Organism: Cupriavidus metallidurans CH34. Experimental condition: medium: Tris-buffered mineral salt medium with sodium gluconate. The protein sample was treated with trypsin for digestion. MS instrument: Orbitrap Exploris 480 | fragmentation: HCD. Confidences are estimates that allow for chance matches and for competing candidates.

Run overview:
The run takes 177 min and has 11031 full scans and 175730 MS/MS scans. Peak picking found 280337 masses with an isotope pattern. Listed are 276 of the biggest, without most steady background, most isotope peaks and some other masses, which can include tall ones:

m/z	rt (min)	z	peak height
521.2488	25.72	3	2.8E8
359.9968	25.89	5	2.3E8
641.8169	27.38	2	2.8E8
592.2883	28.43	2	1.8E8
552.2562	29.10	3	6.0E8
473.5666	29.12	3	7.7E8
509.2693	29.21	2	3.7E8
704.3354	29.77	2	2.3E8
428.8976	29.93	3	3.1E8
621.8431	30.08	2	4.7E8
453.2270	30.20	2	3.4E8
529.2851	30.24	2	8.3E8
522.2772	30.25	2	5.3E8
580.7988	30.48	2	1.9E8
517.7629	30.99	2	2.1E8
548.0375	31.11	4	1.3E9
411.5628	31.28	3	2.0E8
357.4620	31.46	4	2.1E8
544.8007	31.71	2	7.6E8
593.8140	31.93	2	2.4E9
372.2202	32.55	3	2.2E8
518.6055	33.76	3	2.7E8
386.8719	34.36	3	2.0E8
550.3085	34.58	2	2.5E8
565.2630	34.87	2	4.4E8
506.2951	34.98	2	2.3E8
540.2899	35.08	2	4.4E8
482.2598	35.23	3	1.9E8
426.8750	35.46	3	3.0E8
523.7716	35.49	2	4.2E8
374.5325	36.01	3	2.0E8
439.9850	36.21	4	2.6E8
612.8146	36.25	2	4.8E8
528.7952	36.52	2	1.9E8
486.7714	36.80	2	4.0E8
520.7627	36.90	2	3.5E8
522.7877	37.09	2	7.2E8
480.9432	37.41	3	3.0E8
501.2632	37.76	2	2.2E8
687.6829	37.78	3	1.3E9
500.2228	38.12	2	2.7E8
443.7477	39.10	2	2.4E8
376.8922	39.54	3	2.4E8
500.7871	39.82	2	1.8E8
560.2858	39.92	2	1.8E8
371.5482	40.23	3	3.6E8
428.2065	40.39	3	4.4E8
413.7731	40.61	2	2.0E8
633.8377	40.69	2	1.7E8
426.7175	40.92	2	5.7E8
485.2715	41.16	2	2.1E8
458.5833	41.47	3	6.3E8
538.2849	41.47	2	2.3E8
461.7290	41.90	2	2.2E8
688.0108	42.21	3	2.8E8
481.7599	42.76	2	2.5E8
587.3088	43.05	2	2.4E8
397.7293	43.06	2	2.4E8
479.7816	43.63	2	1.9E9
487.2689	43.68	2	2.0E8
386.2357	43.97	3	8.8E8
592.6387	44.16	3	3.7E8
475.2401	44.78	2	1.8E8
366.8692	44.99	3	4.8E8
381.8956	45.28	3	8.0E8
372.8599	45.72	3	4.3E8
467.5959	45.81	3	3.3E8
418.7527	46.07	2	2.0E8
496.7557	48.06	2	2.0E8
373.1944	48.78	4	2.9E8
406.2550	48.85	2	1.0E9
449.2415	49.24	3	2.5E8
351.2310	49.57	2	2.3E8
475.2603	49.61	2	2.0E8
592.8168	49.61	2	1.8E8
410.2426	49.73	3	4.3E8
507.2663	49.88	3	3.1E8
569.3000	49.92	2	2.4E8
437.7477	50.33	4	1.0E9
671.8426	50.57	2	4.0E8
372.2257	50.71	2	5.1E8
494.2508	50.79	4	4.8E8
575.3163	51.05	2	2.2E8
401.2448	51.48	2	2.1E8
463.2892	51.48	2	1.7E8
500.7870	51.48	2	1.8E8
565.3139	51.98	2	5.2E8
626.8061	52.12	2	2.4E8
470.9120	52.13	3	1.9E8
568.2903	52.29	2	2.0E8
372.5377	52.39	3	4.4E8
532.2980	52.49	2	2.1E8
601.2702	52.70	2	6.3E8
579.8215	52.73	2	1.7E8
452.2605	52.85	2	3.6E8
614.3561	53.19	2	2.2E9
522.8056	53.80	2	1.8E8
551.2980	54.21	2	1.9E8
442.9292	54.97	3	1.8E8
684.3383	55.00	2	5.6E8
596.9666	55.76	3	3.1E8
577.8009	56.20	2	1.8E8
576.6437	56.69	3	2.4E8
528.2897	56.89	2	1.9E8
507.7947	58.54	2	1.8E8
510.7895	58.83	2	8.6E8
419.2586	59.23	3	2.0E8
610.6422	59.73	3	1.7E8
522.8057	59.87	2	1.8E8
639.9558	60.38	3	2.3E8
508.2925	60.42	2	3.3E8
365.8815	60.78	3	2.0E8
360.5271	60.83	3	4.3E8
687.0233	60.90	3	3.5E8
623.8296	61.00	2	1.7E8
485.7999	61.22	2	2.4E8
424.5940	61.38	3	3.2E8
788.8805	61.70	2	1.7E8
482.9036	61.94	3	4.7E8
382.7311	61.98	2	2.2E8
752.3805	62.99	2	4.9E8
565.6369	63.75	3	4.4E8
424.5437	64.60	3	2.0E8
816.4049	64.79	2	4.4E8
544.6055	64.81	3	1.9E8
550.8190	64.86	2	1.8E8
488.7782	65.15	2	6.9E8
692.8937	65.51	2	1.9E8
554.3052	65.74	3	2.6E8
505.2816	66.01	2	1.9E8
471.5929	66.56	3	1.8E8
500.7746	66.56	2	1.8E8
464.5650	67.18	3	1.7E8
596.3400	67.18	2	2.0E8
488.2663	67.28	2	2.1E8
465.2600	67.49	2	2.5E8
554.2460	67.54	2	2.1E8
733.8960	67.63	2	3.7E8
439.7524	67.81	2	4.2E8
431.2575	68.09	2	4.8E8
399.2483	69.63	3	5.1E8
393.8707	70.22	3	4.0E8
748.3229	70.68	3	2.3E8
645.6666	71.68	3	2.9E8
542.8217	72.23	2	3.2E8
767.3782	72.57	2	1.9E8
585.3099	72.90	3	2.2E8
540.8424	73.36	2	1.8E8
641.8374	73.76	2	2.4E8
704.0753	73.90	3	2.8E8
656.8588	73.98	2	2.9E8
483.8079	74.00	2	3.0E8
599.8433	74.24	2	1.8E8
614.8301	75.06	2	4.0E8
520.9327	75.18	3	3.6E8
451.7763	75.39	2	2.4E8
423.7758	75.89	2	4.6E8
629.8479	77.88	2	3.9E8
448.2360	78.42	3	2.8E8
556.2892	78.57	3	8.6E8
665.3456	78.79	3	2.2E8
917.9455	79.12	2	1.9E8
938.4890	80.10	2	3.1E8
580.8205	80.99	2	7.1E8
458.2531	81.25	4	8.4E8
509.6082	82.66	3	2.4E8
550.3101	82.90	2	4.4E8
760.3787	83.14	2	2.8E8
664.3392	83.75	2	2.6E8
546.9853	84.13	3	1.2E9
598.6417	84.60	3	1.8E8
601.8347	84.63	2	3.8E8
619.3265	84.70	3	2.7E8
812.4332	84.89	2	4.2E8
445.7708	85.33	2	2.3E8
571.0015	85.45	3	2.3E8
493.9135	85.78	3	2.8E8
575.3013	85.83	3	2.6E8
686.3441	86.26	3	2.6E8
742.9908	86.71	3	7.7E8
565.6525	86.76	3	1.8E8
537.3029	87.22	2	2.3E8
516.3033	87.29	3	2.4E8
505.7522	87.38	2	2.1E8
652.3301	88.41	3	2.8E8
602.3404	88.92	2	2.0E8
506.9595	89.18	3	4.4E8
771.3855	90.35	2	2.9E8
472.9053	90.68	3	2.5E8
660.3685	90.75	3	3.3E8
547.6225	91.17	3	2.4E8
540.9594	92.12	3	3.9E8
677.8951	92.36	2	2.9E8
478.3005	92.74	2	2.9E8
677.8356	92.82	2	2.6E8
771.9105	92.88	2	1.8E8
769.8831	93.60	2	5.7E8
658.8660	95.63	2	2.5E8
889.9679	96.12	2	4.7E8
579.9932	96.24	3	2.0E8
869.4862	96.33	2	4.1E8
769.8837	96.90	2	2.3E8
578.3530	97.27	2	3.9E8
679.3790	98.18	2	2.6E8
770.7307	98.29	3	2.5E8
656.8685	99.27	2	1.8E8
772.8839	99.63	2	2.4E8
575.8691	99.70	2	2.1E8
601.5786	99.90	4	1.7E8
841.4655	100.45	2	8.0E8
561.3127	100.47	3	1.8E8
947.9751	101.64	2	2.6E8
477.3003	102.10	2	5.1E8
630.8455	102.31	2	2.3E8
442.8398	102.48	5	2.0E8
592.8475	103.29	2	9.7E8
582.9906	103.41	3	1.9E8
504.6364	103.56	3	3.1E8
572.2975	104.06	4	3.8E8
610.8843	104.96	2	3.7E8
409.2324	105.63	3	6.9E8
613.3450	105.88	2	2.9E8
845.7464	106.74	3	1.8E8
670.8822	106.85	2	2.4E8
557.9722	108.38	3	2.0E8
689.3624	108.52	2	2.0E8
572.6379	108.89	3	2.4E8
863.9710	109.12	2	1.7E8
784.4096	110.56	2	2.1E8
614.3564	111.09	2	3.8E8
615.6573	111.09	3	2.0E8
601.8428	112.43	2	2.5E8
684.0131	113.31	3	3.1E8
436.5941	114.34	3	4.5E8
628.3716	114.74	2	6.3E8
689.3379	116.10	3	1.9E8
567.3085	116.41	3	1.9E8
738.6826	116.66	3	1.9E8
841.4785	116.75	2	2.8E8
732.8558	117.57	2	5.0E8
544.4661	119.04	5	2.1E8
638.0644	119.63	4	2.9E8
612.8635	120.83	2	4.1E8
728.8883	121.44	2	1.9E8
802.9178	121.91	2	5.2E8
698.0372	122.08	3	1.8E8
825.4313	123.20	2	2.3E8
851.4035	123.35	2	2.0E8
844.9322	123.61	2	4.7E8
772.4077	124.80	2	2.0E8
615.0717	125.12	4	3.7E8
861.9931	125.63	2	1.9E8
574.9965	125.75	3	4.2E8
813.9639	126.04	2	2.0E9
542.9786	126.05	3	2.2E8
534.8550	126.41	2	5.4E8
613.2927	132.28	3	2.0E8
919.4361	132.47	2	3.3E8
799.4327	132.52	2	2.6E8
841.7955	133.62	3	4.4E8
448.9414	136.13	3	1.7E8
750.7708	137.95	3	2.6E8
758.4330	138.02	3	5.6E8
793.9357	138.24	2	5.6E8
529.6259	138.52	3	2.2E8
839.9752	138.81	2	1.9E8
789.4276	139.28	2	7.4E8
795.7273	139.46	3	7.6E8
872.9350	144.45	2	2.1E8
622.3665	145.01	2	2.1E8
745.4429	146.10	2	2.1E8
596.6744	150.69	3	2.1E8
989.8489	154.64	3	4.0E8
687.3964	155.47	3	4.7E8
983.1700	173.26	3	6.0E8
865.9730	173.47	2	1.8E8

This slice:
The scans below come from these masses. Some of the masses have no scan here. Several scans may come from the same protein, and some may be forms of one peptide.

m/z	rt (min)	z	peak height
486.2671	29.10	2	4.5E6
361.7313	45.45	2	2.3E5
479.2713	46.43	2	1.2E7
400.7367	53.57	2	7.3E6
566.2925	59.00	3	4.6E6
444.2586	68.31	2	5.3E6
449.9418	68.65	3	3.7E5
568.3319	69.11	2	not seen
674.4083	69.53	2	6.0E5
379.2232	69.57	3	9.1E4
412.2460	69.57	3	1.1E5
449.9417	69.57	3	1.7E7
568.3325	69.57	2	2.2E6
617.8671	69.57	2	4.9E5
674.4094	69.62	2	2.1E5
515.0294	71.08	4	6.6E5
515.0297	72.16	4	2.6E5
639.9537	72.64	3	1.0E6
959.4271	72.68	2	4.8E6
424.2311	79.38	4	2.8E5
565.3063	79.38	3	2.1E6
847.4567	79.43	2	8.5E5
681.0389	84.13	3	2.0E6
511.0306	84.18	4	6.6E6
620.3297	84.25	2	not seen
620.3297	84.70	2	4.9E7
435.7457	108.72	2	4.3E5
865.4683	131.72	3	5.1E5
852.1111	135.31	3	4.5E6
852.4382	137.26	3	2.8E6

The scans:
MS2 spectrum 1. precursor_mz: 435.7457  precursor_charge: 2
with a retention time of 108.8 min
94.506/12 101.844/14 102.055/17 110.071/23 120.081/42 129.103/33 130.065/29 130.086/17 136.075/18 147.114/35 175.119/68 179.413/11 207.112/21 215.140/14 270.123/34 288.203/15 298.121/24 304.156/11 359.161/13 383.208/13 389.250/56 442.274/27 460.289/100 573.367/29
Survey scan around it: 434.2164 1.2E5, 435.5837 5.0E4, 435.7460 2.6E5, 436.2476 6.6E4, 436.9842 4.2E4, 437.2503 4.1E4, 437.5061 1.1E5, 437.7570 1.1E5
Assigned peaks: y1 175.119, y2 288.203, y3 389.250, y4 460.289, y5 573.367, b2 298.121, y4-18 442.274, a2 270.123, a3 383.208, int TL 215.140
Likeliest peptide: (-17.03)-QWLATLR
Confidence: near certain
Runners-up: none in contention

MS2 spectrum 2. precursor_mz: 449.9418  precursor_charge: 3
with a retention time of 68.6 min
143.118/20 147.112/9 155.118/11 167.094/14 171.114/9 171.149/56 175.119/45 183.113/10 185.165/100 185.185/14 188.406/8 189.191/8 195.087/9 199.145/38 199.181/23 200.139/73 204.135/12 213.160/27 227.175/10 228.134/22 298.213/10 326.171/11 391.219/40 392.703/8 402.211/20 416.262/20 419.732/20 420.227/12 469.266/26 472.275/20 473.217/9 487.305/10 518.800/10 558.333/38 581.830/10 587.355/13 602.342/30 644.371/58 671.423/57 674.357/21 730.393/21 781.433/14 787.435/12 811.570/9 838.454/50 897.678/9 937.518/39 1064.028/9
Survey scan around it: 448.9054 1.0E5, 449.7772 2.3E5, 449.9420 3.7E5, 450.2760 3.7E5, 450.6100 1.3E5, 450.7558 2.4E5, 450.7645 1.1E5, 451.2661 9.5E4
Assigned peaks: y1 175.119, y5 587.355, y6 644.371, y7 781.433, y7^2 391.219, y8 838.454, y8^2 419.732, y9 937.518, y9^2 469.266, y10^2 518.800, b2 213.160, b10-18^2 472.275, a2 185.165, int GH-28 167.094, int VV-28 171.149, int GH 195.087, int VV 199.145, int VVV 298.213
Likeliest peptide: LVVVVGHGAELVR
Confidence: near certain
Runners-up: none in contention

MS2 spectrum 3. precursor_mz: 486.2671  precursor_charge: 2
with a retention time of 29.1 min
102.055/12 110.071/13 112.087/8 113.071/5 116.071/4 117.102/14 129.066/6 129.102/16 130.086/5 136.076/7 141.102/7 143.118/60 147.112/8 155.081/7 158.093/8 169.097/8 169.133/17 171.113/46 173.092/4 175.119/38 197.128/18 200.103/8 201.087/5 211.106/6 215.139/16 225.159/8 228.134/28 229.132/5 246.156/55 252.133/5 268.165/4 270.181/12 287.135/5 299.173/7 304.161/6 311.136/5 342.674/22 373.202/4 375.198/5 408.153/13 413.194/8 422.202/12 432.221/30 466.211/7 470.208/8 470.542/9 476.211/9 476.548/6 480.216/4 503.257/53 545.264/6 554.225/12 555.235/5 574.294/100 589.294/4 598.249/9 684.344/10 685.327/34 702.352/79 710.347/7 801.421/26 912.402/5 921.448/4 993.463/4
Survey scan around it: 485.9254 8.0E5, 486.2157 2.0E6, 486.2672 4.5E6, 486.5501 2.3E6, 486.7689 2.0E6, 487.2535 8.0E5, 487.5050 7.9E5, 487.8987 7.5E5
Assigned peaks: y1 175.119, y2 304.161, y3 375.198, y4 432.221, y5 503.257, y5^2 252.133, y6 574.294, y7 702.352, y8 801.421, b2 171.113, b3 270.181, y1-17 158.093, y2-17 287.135, y7-18 684.344, y7-17 685.327, y7-18^2 342.674, a2 143.118, int AG 129.066, int AE-28 173.092, int QA 200.103, int AE 201.087, int VQ 228.134, int VQA 299.173, imm. E 102.055, imm. R-17 112.087
Likeliest peptide: GLVQAAGAER
Confidence: near certain
Runners-up: none in contention

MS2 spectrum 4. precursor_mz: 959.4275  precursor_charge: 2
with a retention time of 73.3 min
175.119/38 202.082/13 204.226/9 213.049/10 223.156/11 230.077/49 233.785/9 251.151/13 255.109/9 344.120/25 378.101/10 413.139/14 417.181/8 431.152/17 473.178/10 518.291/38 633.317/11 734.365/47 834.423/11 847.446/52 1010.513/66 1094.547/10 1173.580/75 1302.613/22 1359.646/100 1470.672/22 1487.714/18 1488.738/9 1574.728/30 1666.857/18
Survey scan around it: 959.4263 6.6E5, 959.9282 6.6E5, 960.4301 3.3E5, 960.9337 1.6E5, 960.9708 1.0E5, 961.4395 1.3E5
Assigned peaks: y1 175.119, y4 518.291, y5 633.317, y6 734.365, y7 847.446, y8 1010.513, y9 1173.580, y10 1302.613, y11 1359.646, y12 1487.714, y13 1574.728, b2 230.077, b3 344.120, b4 431.152, y12-17 1470.672, b2-17 213.049, b4-18 413.139, a2 202.082
Likeliest peptide: NDNSQGEYYLTDTIER
Confidence: near certain
Runners-up: none in contention

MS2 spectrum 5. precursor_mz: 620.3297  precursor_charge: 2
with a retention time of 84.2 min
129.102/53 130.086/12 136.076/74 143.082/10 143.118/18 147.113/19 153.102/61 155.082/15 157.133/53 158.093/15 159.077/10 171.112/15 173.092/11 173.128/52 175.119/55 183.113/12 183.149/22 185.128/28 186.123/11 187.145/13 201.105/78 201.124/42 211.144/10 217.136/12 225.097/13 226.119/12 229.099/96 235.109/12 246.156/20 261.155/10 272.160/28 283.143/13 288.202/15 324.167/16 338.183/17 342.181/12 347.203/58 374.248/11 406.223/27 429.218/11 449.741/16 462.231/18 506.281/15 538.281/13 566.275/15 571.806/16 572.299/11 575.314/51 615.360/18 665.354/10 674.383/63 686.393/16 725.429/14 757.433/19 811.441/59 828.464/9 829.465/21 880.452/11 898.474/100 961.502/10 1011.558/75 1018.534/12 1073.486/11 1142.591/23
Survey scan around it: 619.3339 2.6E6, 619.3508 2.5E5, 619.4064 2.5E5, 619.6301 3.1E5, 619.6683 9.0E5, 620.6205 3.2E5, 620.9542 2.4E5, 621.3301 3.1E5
Assigned peaks: y1 175.119, y2 246.156, y3 347.203, y4 462.231, y5 575.314, y6 674.383, y7 811.441, y7^2 406.223, y8 898.474, y8^2 449.741, y9 1011.558, y9^2 506.281, y10 1142.591, y10^2 571.806, b2 229.099, b3 342.181, b4 429.218, b5 566.275, y1-17 158.093, b6-18^2 324.167, a2 201.105, a5 538.281, int TA-18 155.082, int TA 173.092, int LS-28 173.128, int LS-18 183.113, int LS 201.124, int SH 225.097, int LSH 338.183
Likeliest peptide: PMLSHVLDTAR
Confidence: near certain
Runners-up: none in contention

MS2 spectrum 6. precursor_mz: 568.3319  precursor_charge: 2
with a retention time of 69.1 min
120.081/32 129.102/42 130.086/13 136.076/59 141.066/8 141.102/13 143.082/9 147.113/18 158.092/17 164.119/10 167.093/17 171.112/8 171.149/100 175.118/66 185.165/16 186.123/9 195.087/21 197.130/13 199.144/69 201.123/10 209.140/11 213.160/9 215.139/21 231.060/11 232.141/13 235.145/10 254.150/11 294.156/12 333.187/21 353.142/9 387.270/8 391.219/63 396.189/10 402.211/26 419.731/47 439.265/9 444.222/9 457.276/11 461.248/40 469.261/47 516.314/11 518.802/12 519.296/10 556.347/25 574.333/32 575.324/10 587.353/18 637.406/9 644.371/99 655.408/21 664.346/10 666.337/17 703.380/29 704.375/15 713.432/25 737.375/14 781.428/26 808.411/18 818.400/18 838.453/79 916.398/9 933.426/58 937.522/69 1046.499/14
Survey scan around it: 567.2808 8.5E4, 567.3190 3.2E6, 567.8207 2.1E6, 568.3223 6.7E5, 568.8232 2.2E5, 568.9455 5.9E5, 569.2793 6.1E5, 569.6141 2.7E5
Compared with scan 2, this peptide measures about 212.15 Da lighter. The peaks in common include that scan's y6, y7, y7^2, y8, y8^2, y9, y9^2 and y10^2.
Assigned peaks: y1 175.118, y3 387.270, y4 516.314, y5 587.353, y6 644.371, y7 781.428, y7^2 391.219, y8 838.453, y8^2 419.731, y9 937.522, y9^2 469.261, y10^2 518.802, b2 199.144, y1-17 158.092, a2 171.149, int GH-28 167.093, int LV-28 185.165, int GH 195.087, int LV 213.160, int VGH 294.156
Likeliest peptide: VVVGHGAELVR
Confidence: near certain
Runners-up: none in contention

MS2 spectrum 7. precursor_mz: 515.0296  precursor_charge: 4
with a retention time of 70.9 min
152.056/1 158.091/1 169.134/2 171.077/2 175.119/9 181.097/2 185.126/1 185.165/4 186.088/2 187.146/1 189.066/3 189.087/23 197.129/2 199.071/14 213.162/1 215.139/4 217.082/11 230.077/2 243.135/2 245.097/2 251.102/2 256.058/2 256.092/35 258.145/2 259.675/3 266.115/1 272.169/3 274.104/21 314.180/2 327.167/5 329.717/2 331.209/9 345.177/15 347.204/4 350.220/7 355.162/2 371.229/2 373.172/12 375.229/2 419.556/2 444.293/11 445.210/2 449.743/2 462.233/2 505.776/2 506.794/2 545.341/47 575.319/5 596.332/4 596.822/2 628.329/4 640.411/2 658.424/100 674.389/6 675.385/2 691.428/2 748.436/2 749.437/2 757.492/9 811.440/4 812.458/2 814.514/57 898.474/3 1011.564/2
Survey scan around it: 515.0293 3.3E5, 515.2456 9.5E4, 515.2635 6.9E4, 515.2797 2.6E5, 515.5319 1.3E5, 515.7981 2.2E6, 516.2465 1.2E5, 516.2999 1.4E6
Relative to scan 5, this peptide measures about 817.44 Da heavier. Shared peaks include scan 5's y1, y3, y4, y5, y7, y8, y8^2 and y9.
Assigned peaks: y1 175.119, y3 347.204, y4 462.233, y5 575.319, y7 811.440, y8 898.474, y8^2 449.743, y9 1011.564, y11^2 628.329, b2 213.162, b3 350.220, b7 674.389, y1-17 158.091, y4-17 445.210, y11-64^2 596.332, a2 185.165
Likeliest peptide: VLHPVAGQPM(+15.99)LSHVLDTAR
Confidence: very likely
Runners-up: none in contention
Likely interfering peptide: DTGVITLGVR (2+), giving b2 217.082, b3 274.104, y3 331.209, b4 373.172, y4 444.293, y5 545.341, y6 658.424, y7 757.492, y8 814.514

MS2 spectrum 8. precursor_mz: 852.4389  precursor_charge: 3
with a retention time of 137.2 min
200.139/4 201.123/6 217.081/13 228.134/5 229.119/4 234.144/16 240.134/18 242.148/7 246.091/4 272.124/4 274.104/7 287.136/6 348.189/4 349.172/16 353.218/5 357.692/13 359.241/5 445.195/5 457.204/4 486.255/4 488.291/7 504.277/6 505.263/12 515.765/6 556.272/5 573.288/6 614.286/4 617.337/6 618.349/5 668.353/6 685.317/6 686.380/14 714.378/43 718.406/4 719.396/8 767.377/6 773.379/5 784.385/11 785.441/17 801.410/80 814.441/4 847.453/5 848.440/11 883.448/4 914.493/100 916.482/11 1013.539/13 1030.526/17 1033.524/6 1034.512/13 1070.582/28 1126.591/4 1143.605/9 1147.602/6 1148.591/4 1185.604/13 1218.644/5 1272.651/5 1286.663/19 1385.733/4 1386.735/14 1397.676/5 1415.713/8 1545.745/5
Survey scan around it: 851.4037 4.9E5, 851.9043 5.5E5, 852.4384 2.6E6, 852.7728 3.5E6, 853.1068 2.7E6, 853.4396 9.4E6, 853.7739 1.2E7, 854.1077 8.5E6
Assigned peaks: y2 234.144, y3 349.172, y5 505.263, y6 618.349, y7 719.396, y8 848.440, y9 1034.512, y10 1147.602, y11 1218.644, y13 1386.735, b5 457.204, b6 556.272, b7 685.317, b8 784.385, b9 883.448, y12-17 1272.651
Likeliest peptide: AVNDGVEVVSAQPAALWETLGVN(+0.98)SK
Confidence: near certain
Runners-up: none in contention

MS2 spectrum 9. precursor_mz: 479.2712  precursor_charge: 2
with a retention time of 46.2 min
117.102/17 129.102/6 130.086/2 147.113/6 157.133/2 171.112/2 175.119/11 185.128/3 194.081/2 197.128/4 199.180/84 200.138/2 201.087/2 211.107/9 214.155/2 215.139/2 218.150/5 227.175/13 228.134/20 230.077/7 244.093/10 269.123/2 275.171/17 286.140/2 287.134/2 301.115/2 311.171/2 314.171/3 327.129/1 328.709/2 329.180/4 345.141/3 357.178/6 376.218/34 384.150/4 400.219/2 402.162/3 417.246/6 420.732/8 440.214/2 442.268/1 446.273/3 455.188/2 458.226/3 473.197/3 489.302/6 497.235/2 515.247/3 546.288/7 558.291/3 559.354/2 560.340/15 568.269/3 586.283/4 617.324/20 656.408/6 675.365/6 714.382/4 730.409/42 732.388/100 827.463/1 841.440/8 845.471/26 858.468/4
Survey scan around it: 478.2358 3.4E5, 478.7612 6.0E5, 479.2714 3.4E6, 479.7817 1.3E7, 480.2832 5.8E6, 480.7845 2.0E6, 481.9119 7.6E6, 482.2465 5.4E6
Assigned peaks: y1 175.119, y3 417.246, y4 546.288, y5 617.324, y6 730.409, y7 858.468, b2 228.134, y2-17 287.134, y3-17 400.219, y7-17 841.440, y7-18^2 420.732, b2-17 211.107, a2 200.138, int LAE 314.171
Likeliest peptide: VQLAEIER
Confidence: near certain
Runners-up: none in contention
Likely interfering peptide: IIGDAITGAK (2+), giving y1 147.113, y2 218.150, b2 227.175, y3 275.171, y4 376.218, y5 489.302, y6 560.340, y7 675.365, y8 732.388, y9 845.471

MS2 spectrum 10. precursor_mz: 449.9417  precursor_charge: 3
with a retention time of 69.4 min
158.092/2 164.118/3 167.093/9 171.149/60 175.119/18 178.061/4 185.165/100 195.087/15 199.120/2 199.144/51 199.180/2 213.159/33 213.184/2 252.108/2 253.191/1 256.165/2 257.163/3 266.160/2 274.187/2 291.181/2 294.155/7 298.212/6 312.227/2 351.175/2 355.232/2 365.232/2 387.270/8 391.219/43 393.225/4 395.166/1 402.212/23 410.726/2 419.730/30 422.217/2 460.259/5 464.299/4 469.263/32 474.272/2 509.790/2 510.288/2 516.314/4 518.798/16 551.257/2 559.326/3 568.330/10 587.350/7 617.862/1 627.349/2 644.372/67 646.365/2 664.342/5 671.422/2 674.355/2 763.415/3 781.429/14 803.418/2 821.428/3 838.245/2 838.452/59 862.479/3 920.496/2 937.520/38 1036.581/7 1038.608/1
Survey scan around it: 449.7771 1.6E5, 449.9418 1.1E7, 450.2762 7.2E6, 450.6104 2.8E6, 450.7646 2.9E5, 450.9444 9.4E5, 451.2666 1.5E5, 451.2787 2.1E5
The same precursor as scan 2. The peaks in common include scan 2's y6, y7, y7^2, y8, y8^2, y9, y9^2 and y10^2.
Assigned peaks: y1 175.119, y2 274.187, y3 387.270, y4 516.314, y5 587.350, y6 644.372, y7 781.429, y7^2 391.219, y8 838.452, y8^2 419.730, y9 937.520, y9^2 469.263, y10 1036.581, y10^2 518.798, y11^2 568.330, y12^2 617.862, b2 213.159, b3 312.227, y1-17 158.092, y2-17 257.163, y6-17 627.349, y7-18 763.415, y8-17 821.428, y8-18^2 410.726, y9-17 920.496, y9-18^2 460.259, y10-18^2 509.790, y10-17^2 510.288, y11-18^2 559.326, a2 185.165, int GH-28 167.093, int VV-28 171.149, int GH 195.087, int VV 199.144, int GHG 252.108, int VVG 256.165, int VGH 294.155, int VVV 298.212, int VGHG 351.175, int VVVG 355.232, int VVGH 393.225, int HGAE 395.166
Likeliest peptide: LVVVVGHGAELVR
Confidence: near certain
Runners-up: none in contention

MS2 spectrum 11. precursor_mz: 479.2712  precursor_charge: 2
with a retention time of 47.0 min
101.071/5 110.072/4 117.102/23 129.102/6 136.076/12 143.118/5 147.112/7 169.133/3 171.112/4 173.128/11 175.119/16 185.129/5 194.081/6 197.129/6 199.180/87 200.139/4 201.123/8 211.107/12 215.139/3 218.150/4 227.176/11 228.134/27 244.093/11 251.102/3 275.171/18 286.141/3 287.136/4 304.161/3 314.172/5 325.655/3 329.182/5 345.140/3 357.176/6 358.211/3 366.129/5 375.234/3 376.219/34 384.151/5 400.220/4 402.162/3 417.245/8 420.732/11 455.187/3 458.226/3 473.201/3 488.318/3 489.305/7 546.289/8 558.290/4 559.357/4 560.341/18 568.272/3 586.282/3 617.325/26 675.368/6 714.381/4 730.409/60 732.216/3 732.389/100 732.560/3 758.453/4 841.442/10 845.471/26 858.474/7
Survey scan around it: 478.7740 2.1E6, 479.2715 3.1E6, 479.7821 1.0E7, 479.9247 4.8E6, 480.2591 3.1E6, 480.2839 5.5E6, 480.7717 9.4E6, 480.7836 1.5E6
The same precursor as scan 9. The peaks in common include scan 9's b2, y1, y3, y4, y5, y6 and y7.
Assigned peaks: y1 175.119, y2 304.161, y3 417.245, y4 546.289, y5 617.325, y6 730.409, y7 858.474, b2 228.134, y2-17 287.136, y3-17 400.220, y7-17 841.442, y7-18^2 420.732, b2-17 211.107, a2 200.139, int LAE 314.172, imm. Q 101.071
Likeliest peptide: VQLAEIER
Confidence: near certain
Runners-up: none in contention
Likely interfering peptide: IIGDAITGAK (2+), giving y1 147.112, y2 218.150, b2 227.176, y3 275.171, y4 376.219, y5 489.305, y6 560.341, y7 675.368, y8 732.389, y9 845.471

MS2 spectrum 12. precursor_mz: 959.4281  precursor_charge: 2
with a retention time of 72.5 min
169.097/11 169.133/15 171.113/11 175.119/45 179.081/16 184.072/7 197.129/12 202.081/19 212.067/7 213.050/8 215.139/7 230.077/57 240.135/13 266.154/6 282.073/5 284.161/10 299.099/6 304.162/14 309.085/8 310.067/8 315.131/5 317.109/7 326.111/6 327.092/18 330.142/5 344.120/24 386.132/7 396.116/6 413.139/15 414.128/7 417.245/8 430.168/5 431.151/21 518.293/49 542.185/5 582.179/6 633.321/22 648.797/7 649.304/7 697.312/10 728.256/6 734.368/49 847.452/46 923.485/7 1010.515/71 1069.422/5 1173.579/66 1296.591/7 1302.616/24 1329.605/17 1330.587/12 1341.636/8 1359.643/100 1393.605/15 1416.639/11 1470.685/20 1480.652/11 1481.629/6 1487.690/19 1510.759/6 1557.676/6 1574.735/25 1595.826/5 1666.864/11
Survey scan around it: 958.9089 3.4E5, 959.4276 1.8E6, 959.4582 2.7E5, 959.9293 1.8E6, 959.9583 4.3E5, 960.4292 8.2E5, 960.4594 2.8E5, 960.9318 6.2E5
The same precursor as scan 4. Shared peaks include that scan's y6, y7, y8, y9, y10, y11, y12 and y13.
Assigned peaks: y1 175.119, y2 304.162, y3 417.245, y4 518.293, y5 633.321, y6 734.368, y7 847.452, y8 1010.515, y9 1173.579, y10 1302.616, y11 1359.643, y12 1487.690, y13 1574.735, b2 230.077, b3 344.120, b4 431.151, y11-18 1341.636, y12-17 1470.685, b2-18 212.067, b2-17 213.050, b3-18 326.111, b3-17 327.092, b4-18 413.139, b4-17 414.128, b5-17 542.185, a2 202.081, int LT-18 197.129, int LT 215.139, int DNS-18 299.099, int QGE 315.131, int DNS 317.109, int NSQ 330.142
Likeliest peptide: NDNSQGEYYLTDTIER
Confidence: near certain
Runners-up: none in contention

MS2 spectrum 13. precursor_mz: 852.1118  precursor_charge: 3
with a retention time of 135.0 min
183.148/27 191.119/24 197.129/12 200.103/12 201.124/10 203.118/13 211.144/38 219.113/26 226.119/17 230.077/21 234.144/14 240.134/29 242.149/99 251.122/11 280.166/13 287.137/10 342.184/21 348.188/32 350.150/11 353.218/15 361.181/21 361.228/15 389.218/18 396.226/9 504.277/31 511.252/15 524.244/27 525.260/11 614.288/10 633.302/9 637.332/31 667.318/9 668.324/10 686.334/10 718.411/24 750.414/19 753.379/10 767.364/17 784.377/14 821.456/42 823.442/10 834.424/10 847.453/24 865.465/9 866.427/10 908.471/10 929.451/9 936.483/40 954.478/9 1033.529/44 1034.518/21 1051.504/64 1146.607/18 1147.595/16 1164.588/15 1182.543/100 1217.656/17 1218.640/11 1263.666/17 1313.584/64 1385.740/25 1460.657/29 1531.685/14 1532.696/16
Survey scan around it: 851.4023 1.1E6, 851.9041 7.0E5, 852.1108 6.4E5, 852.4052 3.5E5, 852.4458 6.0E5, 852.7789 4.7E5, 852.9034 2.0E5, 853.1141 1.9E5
Relative to scan 8, the neutral mass is about 0.98 Da lighter. The peaks in common include that scan's b8 and y2. Moved by the same mass: that scan's y3 to 348.188, y5 to 504.277, y7 to 718.411, y8 to 847.453, y9 to 1033.529.
Assigned peaks: y2 234.144, y3 348.188, y5 504.277, y7 718.411, y8 847.453, y9 1033.529, y10 1146.607, y11 1217.656, y13 1385.740, b8 784.377, b8-17 767.364, b9-17 866.427
Likeliest peptide: AVNDGVEVVSAQPAALWETLGVNSK
Confidence: very likely
Runners-up: none in contention

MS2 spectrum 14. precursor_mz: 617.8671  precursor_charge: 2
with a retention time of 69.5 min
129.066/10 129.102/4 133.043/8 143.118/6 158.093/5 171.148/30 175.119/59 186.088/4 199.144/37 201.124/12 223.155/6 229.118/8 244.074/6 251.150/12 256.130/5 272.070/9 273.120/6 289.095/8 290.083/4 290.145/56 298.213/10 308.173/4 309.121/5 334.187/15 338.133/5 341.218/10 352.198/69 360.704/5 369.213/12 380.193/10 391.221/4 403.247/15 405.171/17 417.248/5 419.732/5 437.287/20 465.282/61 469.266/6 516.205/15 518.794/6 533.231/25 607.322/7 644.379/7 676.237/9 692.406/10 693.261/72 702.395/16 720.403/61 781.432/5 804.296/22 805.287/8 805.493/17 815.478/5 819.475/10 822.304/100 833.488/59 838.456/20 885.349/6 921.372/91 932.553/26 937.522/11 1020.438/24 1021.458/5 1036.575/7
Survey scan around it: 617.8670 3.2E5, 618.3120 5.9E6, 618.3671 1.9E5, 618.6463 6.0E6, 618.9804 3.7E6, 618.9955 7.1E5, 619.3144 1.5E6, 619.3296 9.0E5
Compared with scan 6, this peptide measures about 99.07 Da heavier. The peaks in common include scan 6's y6, y7, y7^2, y8, y8^2, y9, y9^2 and y10^2.
Assigned peaks: y1 175.119, y6 644.379, y7 781.432, y7^2 391.221, y8 838.456, y8^2 419.732, y9 937.522, y9^2 469.266, y10 1036.575, y10^2 518.794, b2 199.144, b3 298.213, y1-17 158.093, a2 171.148
Likeliest peptide: VVVVGHGAELVR
Confidence: near certain
Runners-up: none in contention

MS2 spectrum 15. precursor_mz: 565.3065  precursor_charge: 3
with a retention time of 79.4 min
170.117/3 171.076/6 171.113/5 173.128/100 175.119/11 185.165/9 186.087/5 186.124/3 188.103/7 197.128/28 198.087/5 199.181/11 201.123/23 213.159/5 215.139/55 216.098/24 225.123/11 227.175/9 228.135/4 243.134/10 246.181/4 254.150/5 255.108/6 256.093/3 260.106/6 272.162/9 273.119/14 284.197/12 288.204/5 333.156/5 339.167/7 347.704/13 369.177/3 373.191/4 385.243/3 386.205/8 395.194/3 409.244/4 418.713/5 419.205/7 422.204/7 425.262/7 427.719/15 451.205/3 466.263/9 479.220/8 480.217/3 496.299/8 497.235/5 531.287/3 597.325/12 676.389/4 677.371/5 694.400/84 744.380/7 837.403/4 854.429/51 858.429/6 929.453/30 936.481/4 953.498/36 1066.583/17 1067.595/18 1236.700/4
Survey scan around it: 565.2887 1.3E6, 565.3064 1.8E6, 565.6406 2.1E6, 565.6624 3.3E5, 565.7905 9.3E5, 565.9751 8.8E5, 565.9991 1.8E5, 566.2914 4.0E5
Assigned peaks: y1 175.119, y2 288.204, y3 425.262, y4 496.299, y6 694.400, y6^2 347.704, y7 854.429, y7^2 427.719, y8 953.498, y9 1066.583, b2 243.134, y6-18 676.389, y6-17 677.371, y7-17 837.403, y7-18^2 418.713, y7-17^2 419.205, y8-17 936.481, b2-18 225.123, b3-18 339.167, b5-18 497.235, a2 215.139, int GI 171.113, int IV-28 185.165, int NT-28 188.103, int NT-18 198.087, int II-28 199.181, int IV 213.159, int NT 216.098, int II 227.175, int IN 228.135, int NTG-18 255.108, int VC(+57.02) 260.106, int NTG 273.119, int GII 284.197, int IVC(+57.02) 373.191, int TGII 385.243, y9 13C 1067.595
Likeliest peptide: EINTGIIVC(+57.02)PTAHLR
Confidence: near certain
Runners-up: none in contention
Likely interfering peptide: TVANFMGYVK (2+), giving b2 201.123, y2 246.181, b3 272.162, b4 386.205, y3 409.244, y4 466.263, y6 744.380, y8 929.453

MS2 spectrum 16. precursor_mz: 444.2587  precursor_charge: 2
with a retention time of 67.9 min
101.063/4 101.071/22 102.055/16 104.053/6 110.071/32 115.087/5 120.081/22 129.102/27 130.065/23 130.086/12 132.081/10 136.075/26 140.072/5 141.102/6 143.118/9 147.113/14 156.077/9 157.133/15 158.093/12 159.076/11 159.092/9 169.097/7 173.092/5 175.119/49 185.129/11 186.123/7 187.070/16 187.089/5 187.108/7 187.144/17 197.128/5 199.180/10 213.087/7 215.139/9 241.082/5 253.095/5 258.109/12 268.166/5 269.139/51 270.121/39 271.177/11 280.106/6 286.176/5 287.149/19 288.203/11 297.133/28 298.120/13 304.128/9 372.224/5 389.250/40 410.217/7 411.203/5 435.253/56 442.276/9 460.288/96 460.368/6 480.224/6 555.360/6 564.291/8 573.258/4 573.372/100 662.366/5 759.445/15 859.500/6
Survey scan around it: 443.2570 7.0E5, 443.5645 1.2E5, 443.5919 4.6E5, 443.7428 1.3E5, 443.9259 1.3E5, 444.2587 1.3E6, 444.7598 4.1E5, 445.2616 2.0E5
Compared with scan 1, this peptide measures about 17.03 Da heavier. The peaks in common include scan 1's y1, y2, y3, y4 and y5.
Assigned peaks: y1 175.119, y2 288.203, y3 389.250, y4 460.288, y5 573.372, y6 759.445, y1-17 158.093, y2-17 271.177, y3-17 372.224, y4-18 442.276, y5-18 555.360, b2-18 297.133, b2-17 298.120, b3-18 410.217, b3-17 411.203, a1 101.071, a2 287.149, parent-18^2 435.253, int LA-28 157.133, int AT 173.092, int LA 185.129, int TL-28 187.144, int TL-18 197.128, int TL 215.139, int LAT-18 268.166, int LAT 286.176, imm. W 159.092
Likeliest peptide: QWLATLR
Confidence: near certain
Runners-up: none in contention

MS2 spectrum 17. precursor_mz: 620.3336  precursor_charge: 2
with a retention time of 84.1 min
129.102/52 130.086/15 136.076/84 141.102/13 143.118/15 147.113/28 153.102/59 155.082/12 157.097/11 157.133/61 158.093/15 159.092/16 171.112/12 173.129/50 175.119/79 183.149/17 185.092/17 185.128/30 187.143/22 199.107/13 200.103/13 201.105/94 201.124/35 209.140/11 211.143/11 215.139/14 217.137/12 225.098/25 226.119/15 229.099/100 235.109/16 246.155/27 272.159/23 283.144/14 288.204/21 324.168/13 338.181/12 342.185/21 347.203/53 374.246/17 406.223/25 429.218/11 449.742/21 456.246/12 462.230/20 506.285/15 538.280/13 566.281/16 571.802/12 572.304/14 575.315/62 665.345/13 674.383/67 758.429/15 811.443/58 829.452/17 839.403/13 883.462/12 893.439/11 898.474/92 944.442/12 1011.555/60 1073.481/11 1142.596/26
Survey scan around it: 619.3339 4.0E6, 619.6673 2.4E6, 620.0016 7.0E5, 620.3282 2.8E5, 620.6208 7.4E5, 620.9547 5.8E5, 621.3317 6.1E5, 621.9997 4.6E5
The same precursor as scan 5 and at about the same time. Shared peaks include scan 5's y7, y7^2, y8, y8^2, y9, y9^2, y10 and y10^2.
Assigned peaks: y1 175.119, y2 246.155, y3 347.203, y4 462.230, y5 575.315, y6 674.383, y7 811.443, y7^2 406.223, y8 898.474, y8^2 449.742, y9 1011.555, y9^2 506.285, y10 1142.596, y10^2 571.802, b2 229.099, b3 342.185, b4 429.218, b5 566.281, b6 665.345, y1-17 158.093, a2 201.105, a5 538.280, int LS-28 173.129, int LS 201.124, int SH 225.098, int SHV 324.168, int LSH 338.181, y10^2 13C 572.304
Likeliest peptide: PMLSHVLDTAR
Confidence: very likely
Runners-up: none in contention

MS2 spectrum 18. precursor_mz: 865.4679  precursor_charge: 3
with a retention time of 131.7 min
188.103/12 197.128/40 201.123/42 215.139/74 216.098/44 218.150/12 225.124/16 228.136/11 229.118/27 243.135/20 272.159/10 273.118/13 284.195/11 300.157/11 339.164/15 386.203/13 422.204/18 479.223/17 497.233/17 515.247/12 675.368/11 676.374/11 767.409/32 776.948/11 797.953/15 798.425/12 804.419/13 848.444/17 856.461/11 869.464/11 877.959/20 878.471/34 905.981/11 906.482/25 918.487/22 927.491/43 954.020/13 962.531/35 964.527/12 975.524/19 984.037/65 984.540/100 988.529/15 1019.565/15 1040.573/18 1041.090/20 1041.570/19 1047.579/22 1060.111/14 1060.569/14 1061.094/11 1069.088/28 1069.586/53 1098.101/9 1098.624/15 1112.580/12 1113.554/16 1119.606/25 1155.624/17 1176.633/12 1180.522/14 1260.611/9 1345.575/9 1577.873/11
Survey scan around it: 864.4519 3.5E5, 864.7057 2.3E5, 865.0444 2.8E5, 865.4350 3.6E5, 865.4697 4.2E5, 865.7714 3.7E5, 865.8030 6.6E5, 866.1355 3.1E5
Assigned peaks: y13^2 797.953, y14^2 877.959, y15^2 927.491, y16^2 984.037, y17^2 1040.573, y18^2 1069.088, y19^2 1119.606, y20^2 1176.633, b2 243.135, b5 515.247, y13-17 1577.873, y15-18^2 918.487, y16-17^2 975.524, y18-17^2 1060.569, b2-18 225.124, b3-18 339.164, b5-18 497.233, a2 215.139, int TGI 272.159, int NTG 273.118, int GII 284.195, int INTG 386.203, y16^2 13C 984.540, y18^2 13C 1069.586
Likeliest peptide: EINTGIIVC(+57.02)PTAHLRQW(+31.99)LATLR
Confidence: long shot
Runners-up: none in contention

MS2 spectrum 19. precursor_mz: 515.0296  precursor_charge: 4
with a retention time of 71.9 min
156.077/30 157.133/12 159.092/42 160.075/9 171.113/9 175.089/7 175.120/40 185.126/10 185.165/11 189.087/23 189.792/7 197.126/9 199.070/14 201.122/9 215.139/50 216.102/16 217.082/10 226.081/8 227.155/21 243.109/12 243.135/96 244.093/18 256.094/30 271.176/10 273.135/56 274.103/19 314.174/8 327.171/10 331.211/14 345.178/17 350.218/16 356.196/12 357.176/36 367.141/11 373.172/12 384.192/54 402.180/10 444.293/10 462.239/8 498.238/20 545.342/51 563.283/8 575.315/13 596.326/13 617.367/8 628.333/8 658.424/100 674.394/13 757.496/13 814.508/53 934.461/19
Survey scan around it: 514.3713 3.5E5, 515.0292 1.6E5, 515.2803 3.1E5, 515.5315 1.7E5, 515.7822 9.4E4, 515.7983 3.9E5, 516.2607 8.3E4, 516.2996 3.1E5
The same precursor as scan 7. Shared peaks include scan 7's b3, b7, y1, y4, y5 and y11^2.
Assigned peaks: y1 175.120, y4 462.239, y5 575.315, y11^2 628.333, b3 350.218, b6 617.367, b7 674.394, y11-64^2 596.326, a2 185.165
Likeliest peptide: VLHPVAGQPM(+15.99)LSHVLDTAR
Confidence: very likely
Runners-up: none in contention
Likely interfering peptide: DTGVITLGVR (2+), giving b2 217.082, b3 274.103, y3 331.211, b4 373.172, y4 444.293, y5 545.342, y6 658.424, y7 757.496

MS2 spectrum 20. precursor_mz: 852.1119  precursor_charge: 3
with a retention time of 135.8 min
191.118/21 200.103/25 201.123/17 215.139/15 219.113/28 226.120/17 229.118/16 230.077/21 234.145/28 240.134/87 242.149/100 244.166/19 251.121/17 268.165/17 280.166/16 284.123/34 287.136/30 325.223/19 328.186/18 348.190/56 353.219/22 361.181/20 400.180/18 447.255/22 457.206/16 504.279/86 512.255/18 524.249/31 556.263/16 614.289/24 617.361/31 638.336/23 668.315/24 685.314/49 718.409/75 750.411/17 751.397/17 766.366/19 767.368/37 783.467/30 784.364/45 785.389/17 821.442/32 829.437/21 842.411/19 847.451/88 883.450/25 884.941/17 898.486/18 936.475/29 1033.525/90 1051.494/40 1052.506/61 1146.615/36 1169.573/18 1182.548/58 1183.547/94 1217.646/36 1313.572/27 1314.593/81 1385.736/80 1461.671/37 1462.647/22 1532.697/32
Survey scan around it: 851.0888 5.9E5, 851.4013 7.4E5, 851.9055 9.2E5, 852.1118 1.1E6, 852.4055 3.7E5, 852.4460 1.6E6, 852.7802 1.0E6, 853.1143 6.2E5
The same precursor as scan 13. The peaks in common include scan 13's y3, y5, y7, y8, y9, y10, y11 and y13.
Assigned peaks: y2 234.145, y3 348.190, y4 447.255, y5 504.279, y6 617.361, y7 718.409, y8 847.451, y9 1033.525, y10 1146.615, y11 1217.646, y13 1385.736, b4 400.180, b5 457.206, b6 556.263, b7 685.314, b9 883.450, b12 1169.573, y8-18 829.437, b8-18 766.366, int PAA 240.134, int SAQ 287.136, int VEV 328.186, int PAAL 353.219
Likeliest peptide: AVNDGVEVVSAQPAALWETLGVNSK
Confidence: near certain
Runners-up: none in contention

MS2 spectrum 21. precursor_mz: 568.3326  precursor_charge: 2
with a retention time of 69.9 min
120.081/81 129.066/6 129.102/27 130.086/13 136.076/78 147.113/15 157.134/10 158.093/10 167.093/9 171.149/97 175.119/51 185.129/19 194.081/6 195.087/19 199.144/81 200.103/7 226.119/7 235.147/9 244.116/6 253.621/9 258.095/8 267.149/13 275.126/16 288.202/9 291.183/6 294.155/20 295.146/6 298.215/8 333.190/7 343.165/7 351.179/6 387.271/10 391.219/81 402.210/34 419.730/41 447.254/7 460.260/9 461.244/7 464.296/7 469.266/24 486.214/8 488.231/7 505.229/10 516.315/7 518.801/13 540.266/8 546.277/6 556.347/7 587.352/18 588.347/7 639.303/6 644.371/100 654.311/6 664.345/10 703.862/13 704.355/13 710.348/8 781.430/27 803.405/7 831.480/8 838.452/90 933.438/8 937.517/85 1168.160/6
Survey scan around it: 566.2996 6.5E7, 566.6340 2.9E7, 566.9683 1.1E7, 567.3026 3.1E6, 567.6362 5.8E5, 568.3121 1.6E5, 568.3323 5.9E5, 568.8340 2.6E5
The same precursor as scan 6. Recurring here: scan 6's y6, y7, y7^2, y8, y8^2, y9, y9^2 and y10^2.
Assigned peaks: y1 175.119, y3 387.271, y4 516.315, y5 587.352, y6 644.371, y7 781.430, y7^2 391.219, y8 838.452, y8^2 419.730, y9 937.517, y9^2 469.266, y10^2 518.801, b2 199.144, b3 298.215, y1-17 158.093, y9-18^2 460.260, a2 171.149, int GA 129.066, int GH-28 167.093, int GH 195.087, int VGH 294.155, int VGHG 351.179
Likeliest peptide: VVVGHGAELVR
Confidence: near certain
Runners-up: none in contention

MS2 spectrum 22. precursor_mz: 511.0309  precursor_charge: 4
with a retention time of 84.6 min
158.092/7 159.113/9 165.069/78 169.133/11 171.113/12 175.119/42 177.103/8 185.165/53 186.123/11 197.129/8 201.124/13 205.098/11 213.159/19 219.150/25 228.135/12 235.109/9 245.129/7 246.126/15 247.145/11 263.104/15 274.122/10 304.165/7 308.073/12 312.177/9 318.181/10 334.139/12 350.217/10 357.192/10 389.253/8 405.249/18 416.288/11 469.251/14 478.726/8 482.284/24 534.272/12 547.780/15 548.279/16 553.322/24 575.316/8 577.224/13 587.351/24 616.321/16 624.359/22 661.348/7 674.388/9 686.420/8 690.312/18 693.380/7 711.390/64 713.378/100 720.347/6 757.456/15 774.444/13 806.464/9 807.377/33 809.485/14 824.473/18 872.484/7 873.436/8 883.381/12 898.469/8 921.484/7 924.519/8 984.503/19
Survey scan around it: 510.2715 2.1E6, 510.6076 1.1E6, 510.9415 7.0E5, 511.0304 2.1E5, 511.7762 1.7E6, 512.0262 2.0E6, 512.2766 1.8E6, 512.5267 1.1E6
Against scan 7, the neutral mass is about 15.99 Da lighter. The peaks in common include that scan's b2, b3, b7, y1, y5 and y8.
Assigned peaks: y1 175.119, y5 575.316, y8 898.469, b2 213.159, b3 350.217, b7 674.388, y1-17 158.092, a2 185.165
Likeliest peptide: VLHPVAGQPMLSHVLDTAR
Confidence: very likely
Runners-up: none in contention
Likely interfering peptide: FDAVGELIR (2+), giving b2 263.104, b3 334.139, y5 587.351, y6 686.420, y7 757.456, y8 872.484

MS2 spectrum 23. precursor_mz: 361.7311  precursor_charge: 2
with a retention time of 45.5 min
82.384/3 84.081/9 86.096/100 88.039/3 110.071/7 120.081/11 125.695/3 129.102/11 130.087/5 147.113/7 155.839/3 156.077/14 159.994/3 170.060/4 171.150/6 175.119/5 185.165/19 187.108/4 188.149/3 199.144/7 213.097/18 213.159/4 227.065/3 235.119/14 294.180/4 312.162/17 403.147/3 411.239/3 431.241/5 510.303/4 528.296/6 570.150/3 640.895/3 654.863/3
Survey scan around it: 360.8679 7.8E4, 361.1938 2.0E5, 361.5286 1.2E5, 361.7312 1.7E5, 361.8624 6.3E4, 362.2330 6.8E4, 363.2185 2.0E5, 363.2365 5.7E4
Relative to scan 10, the neutral mass is about 625.36 Da lighter. Recurring here: that scan's b2. Moved by the same mass: that scan's y7 to 156.077 (y1 here), y8 to 213.097 (y2 here), y9 to 312.162 (y3 here).
Assigned peaks: y1 156.077, y2 213.097, y3 312.162, y4 411.239, y5 510.303, b2 213.159, a2 185.165, int VV-28 171.150, int VV 199.144, imm. L/I 86.096, imm. H 110.071
Likeliest peptide: LVVVVGH
Confidence: near certain
Runners-up: none in contention

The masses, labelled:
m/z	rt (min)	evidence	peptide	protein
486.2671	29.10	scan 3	GLVQAAGAER	glmU
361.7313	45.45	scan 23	LVVVVGH	glmU
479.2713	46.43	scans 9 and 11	VQLAEIER	glmU
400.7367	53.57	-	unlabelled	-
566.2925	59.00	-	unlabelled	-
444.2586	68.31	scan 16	QWLATLR	glmU
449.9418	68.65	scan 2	LVVVVGHGAELVR	glmU
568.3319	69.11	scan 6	VVVGHGAELVR	glmU
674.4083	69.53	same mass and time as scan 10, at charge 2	LVVVVGHGAELVR	glmU
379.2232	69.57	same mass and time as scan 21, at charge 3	VVVGHGAELVR	glmU
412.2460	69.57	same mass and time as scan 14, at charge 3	VVVVGHGAELVR	glmU
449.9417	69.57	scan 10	LVVVVGHGAELVR	glmU
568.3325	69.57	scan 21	VVVGHGAELVR	glmU
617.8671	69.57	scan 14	VVVVGHGAELVR	glmU
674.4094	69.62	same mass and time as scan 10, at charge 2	LVVVVGHGAELVR	glmU
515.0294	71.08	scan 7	VLHPVAGQPM(+15.99)LSHVLDTAR	glmU
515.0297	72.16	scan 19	VLHPVAGQPM(+15.99)LSHVLDTAR	glmU
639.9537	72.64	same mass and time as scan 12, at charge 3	NDNSQGEYYLTDTIER	glmU
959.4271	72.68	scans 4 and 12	NDNSQGEYYLTDTIER	glmU
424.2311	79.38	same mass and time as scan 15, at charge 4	EINTGIIVC(+57.02)PTAHLR	glmU
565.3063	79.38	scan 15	EINTGIIVC(+57.02)PTAHLR	glmU
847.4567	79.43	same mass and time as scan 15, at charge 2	EINTGIIVC(+57.02)PTAHLR	glmU
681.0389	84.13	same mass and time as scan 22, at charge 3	VLHPVAGQPMLSHVLDTAR	glmU
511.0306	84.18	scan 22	VLHPVAGQPMLSHVLDTAR	glmU
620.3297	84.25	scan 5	PMLSHVLDTAR	glmU
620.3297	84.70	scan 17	PMLSHVLDTAR	glmU
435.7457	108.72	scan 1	(-17.03)-QWLATLR	glmU
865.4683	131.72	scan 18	EINTGIIVC(+57.02)PTAHLRQW(+31.99)LATLR (only a guess)	glmU, if the peptide is right
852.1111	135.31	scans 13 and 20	AVNDGVEVVSAQPAALWETLGVNSK	glmU
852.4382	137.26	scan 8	AVNDGVEVVSAQPAALWETLGVN(+0.98)SK	glmU

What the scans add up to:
- Scans 1, 2, 3, 4, 5, 6, 7, 8, 9, 10, 11, 12, 13, 14, 15, 16, 17, 19, 20, 21, 22 and 23: 12 peptides of Bifunctional protein GlmU (glmU, Q1LS04). These scans cover residues 21-39, 46-58, 111-120 and 163-233 of its 454 residues. Scan 18 may belong here too.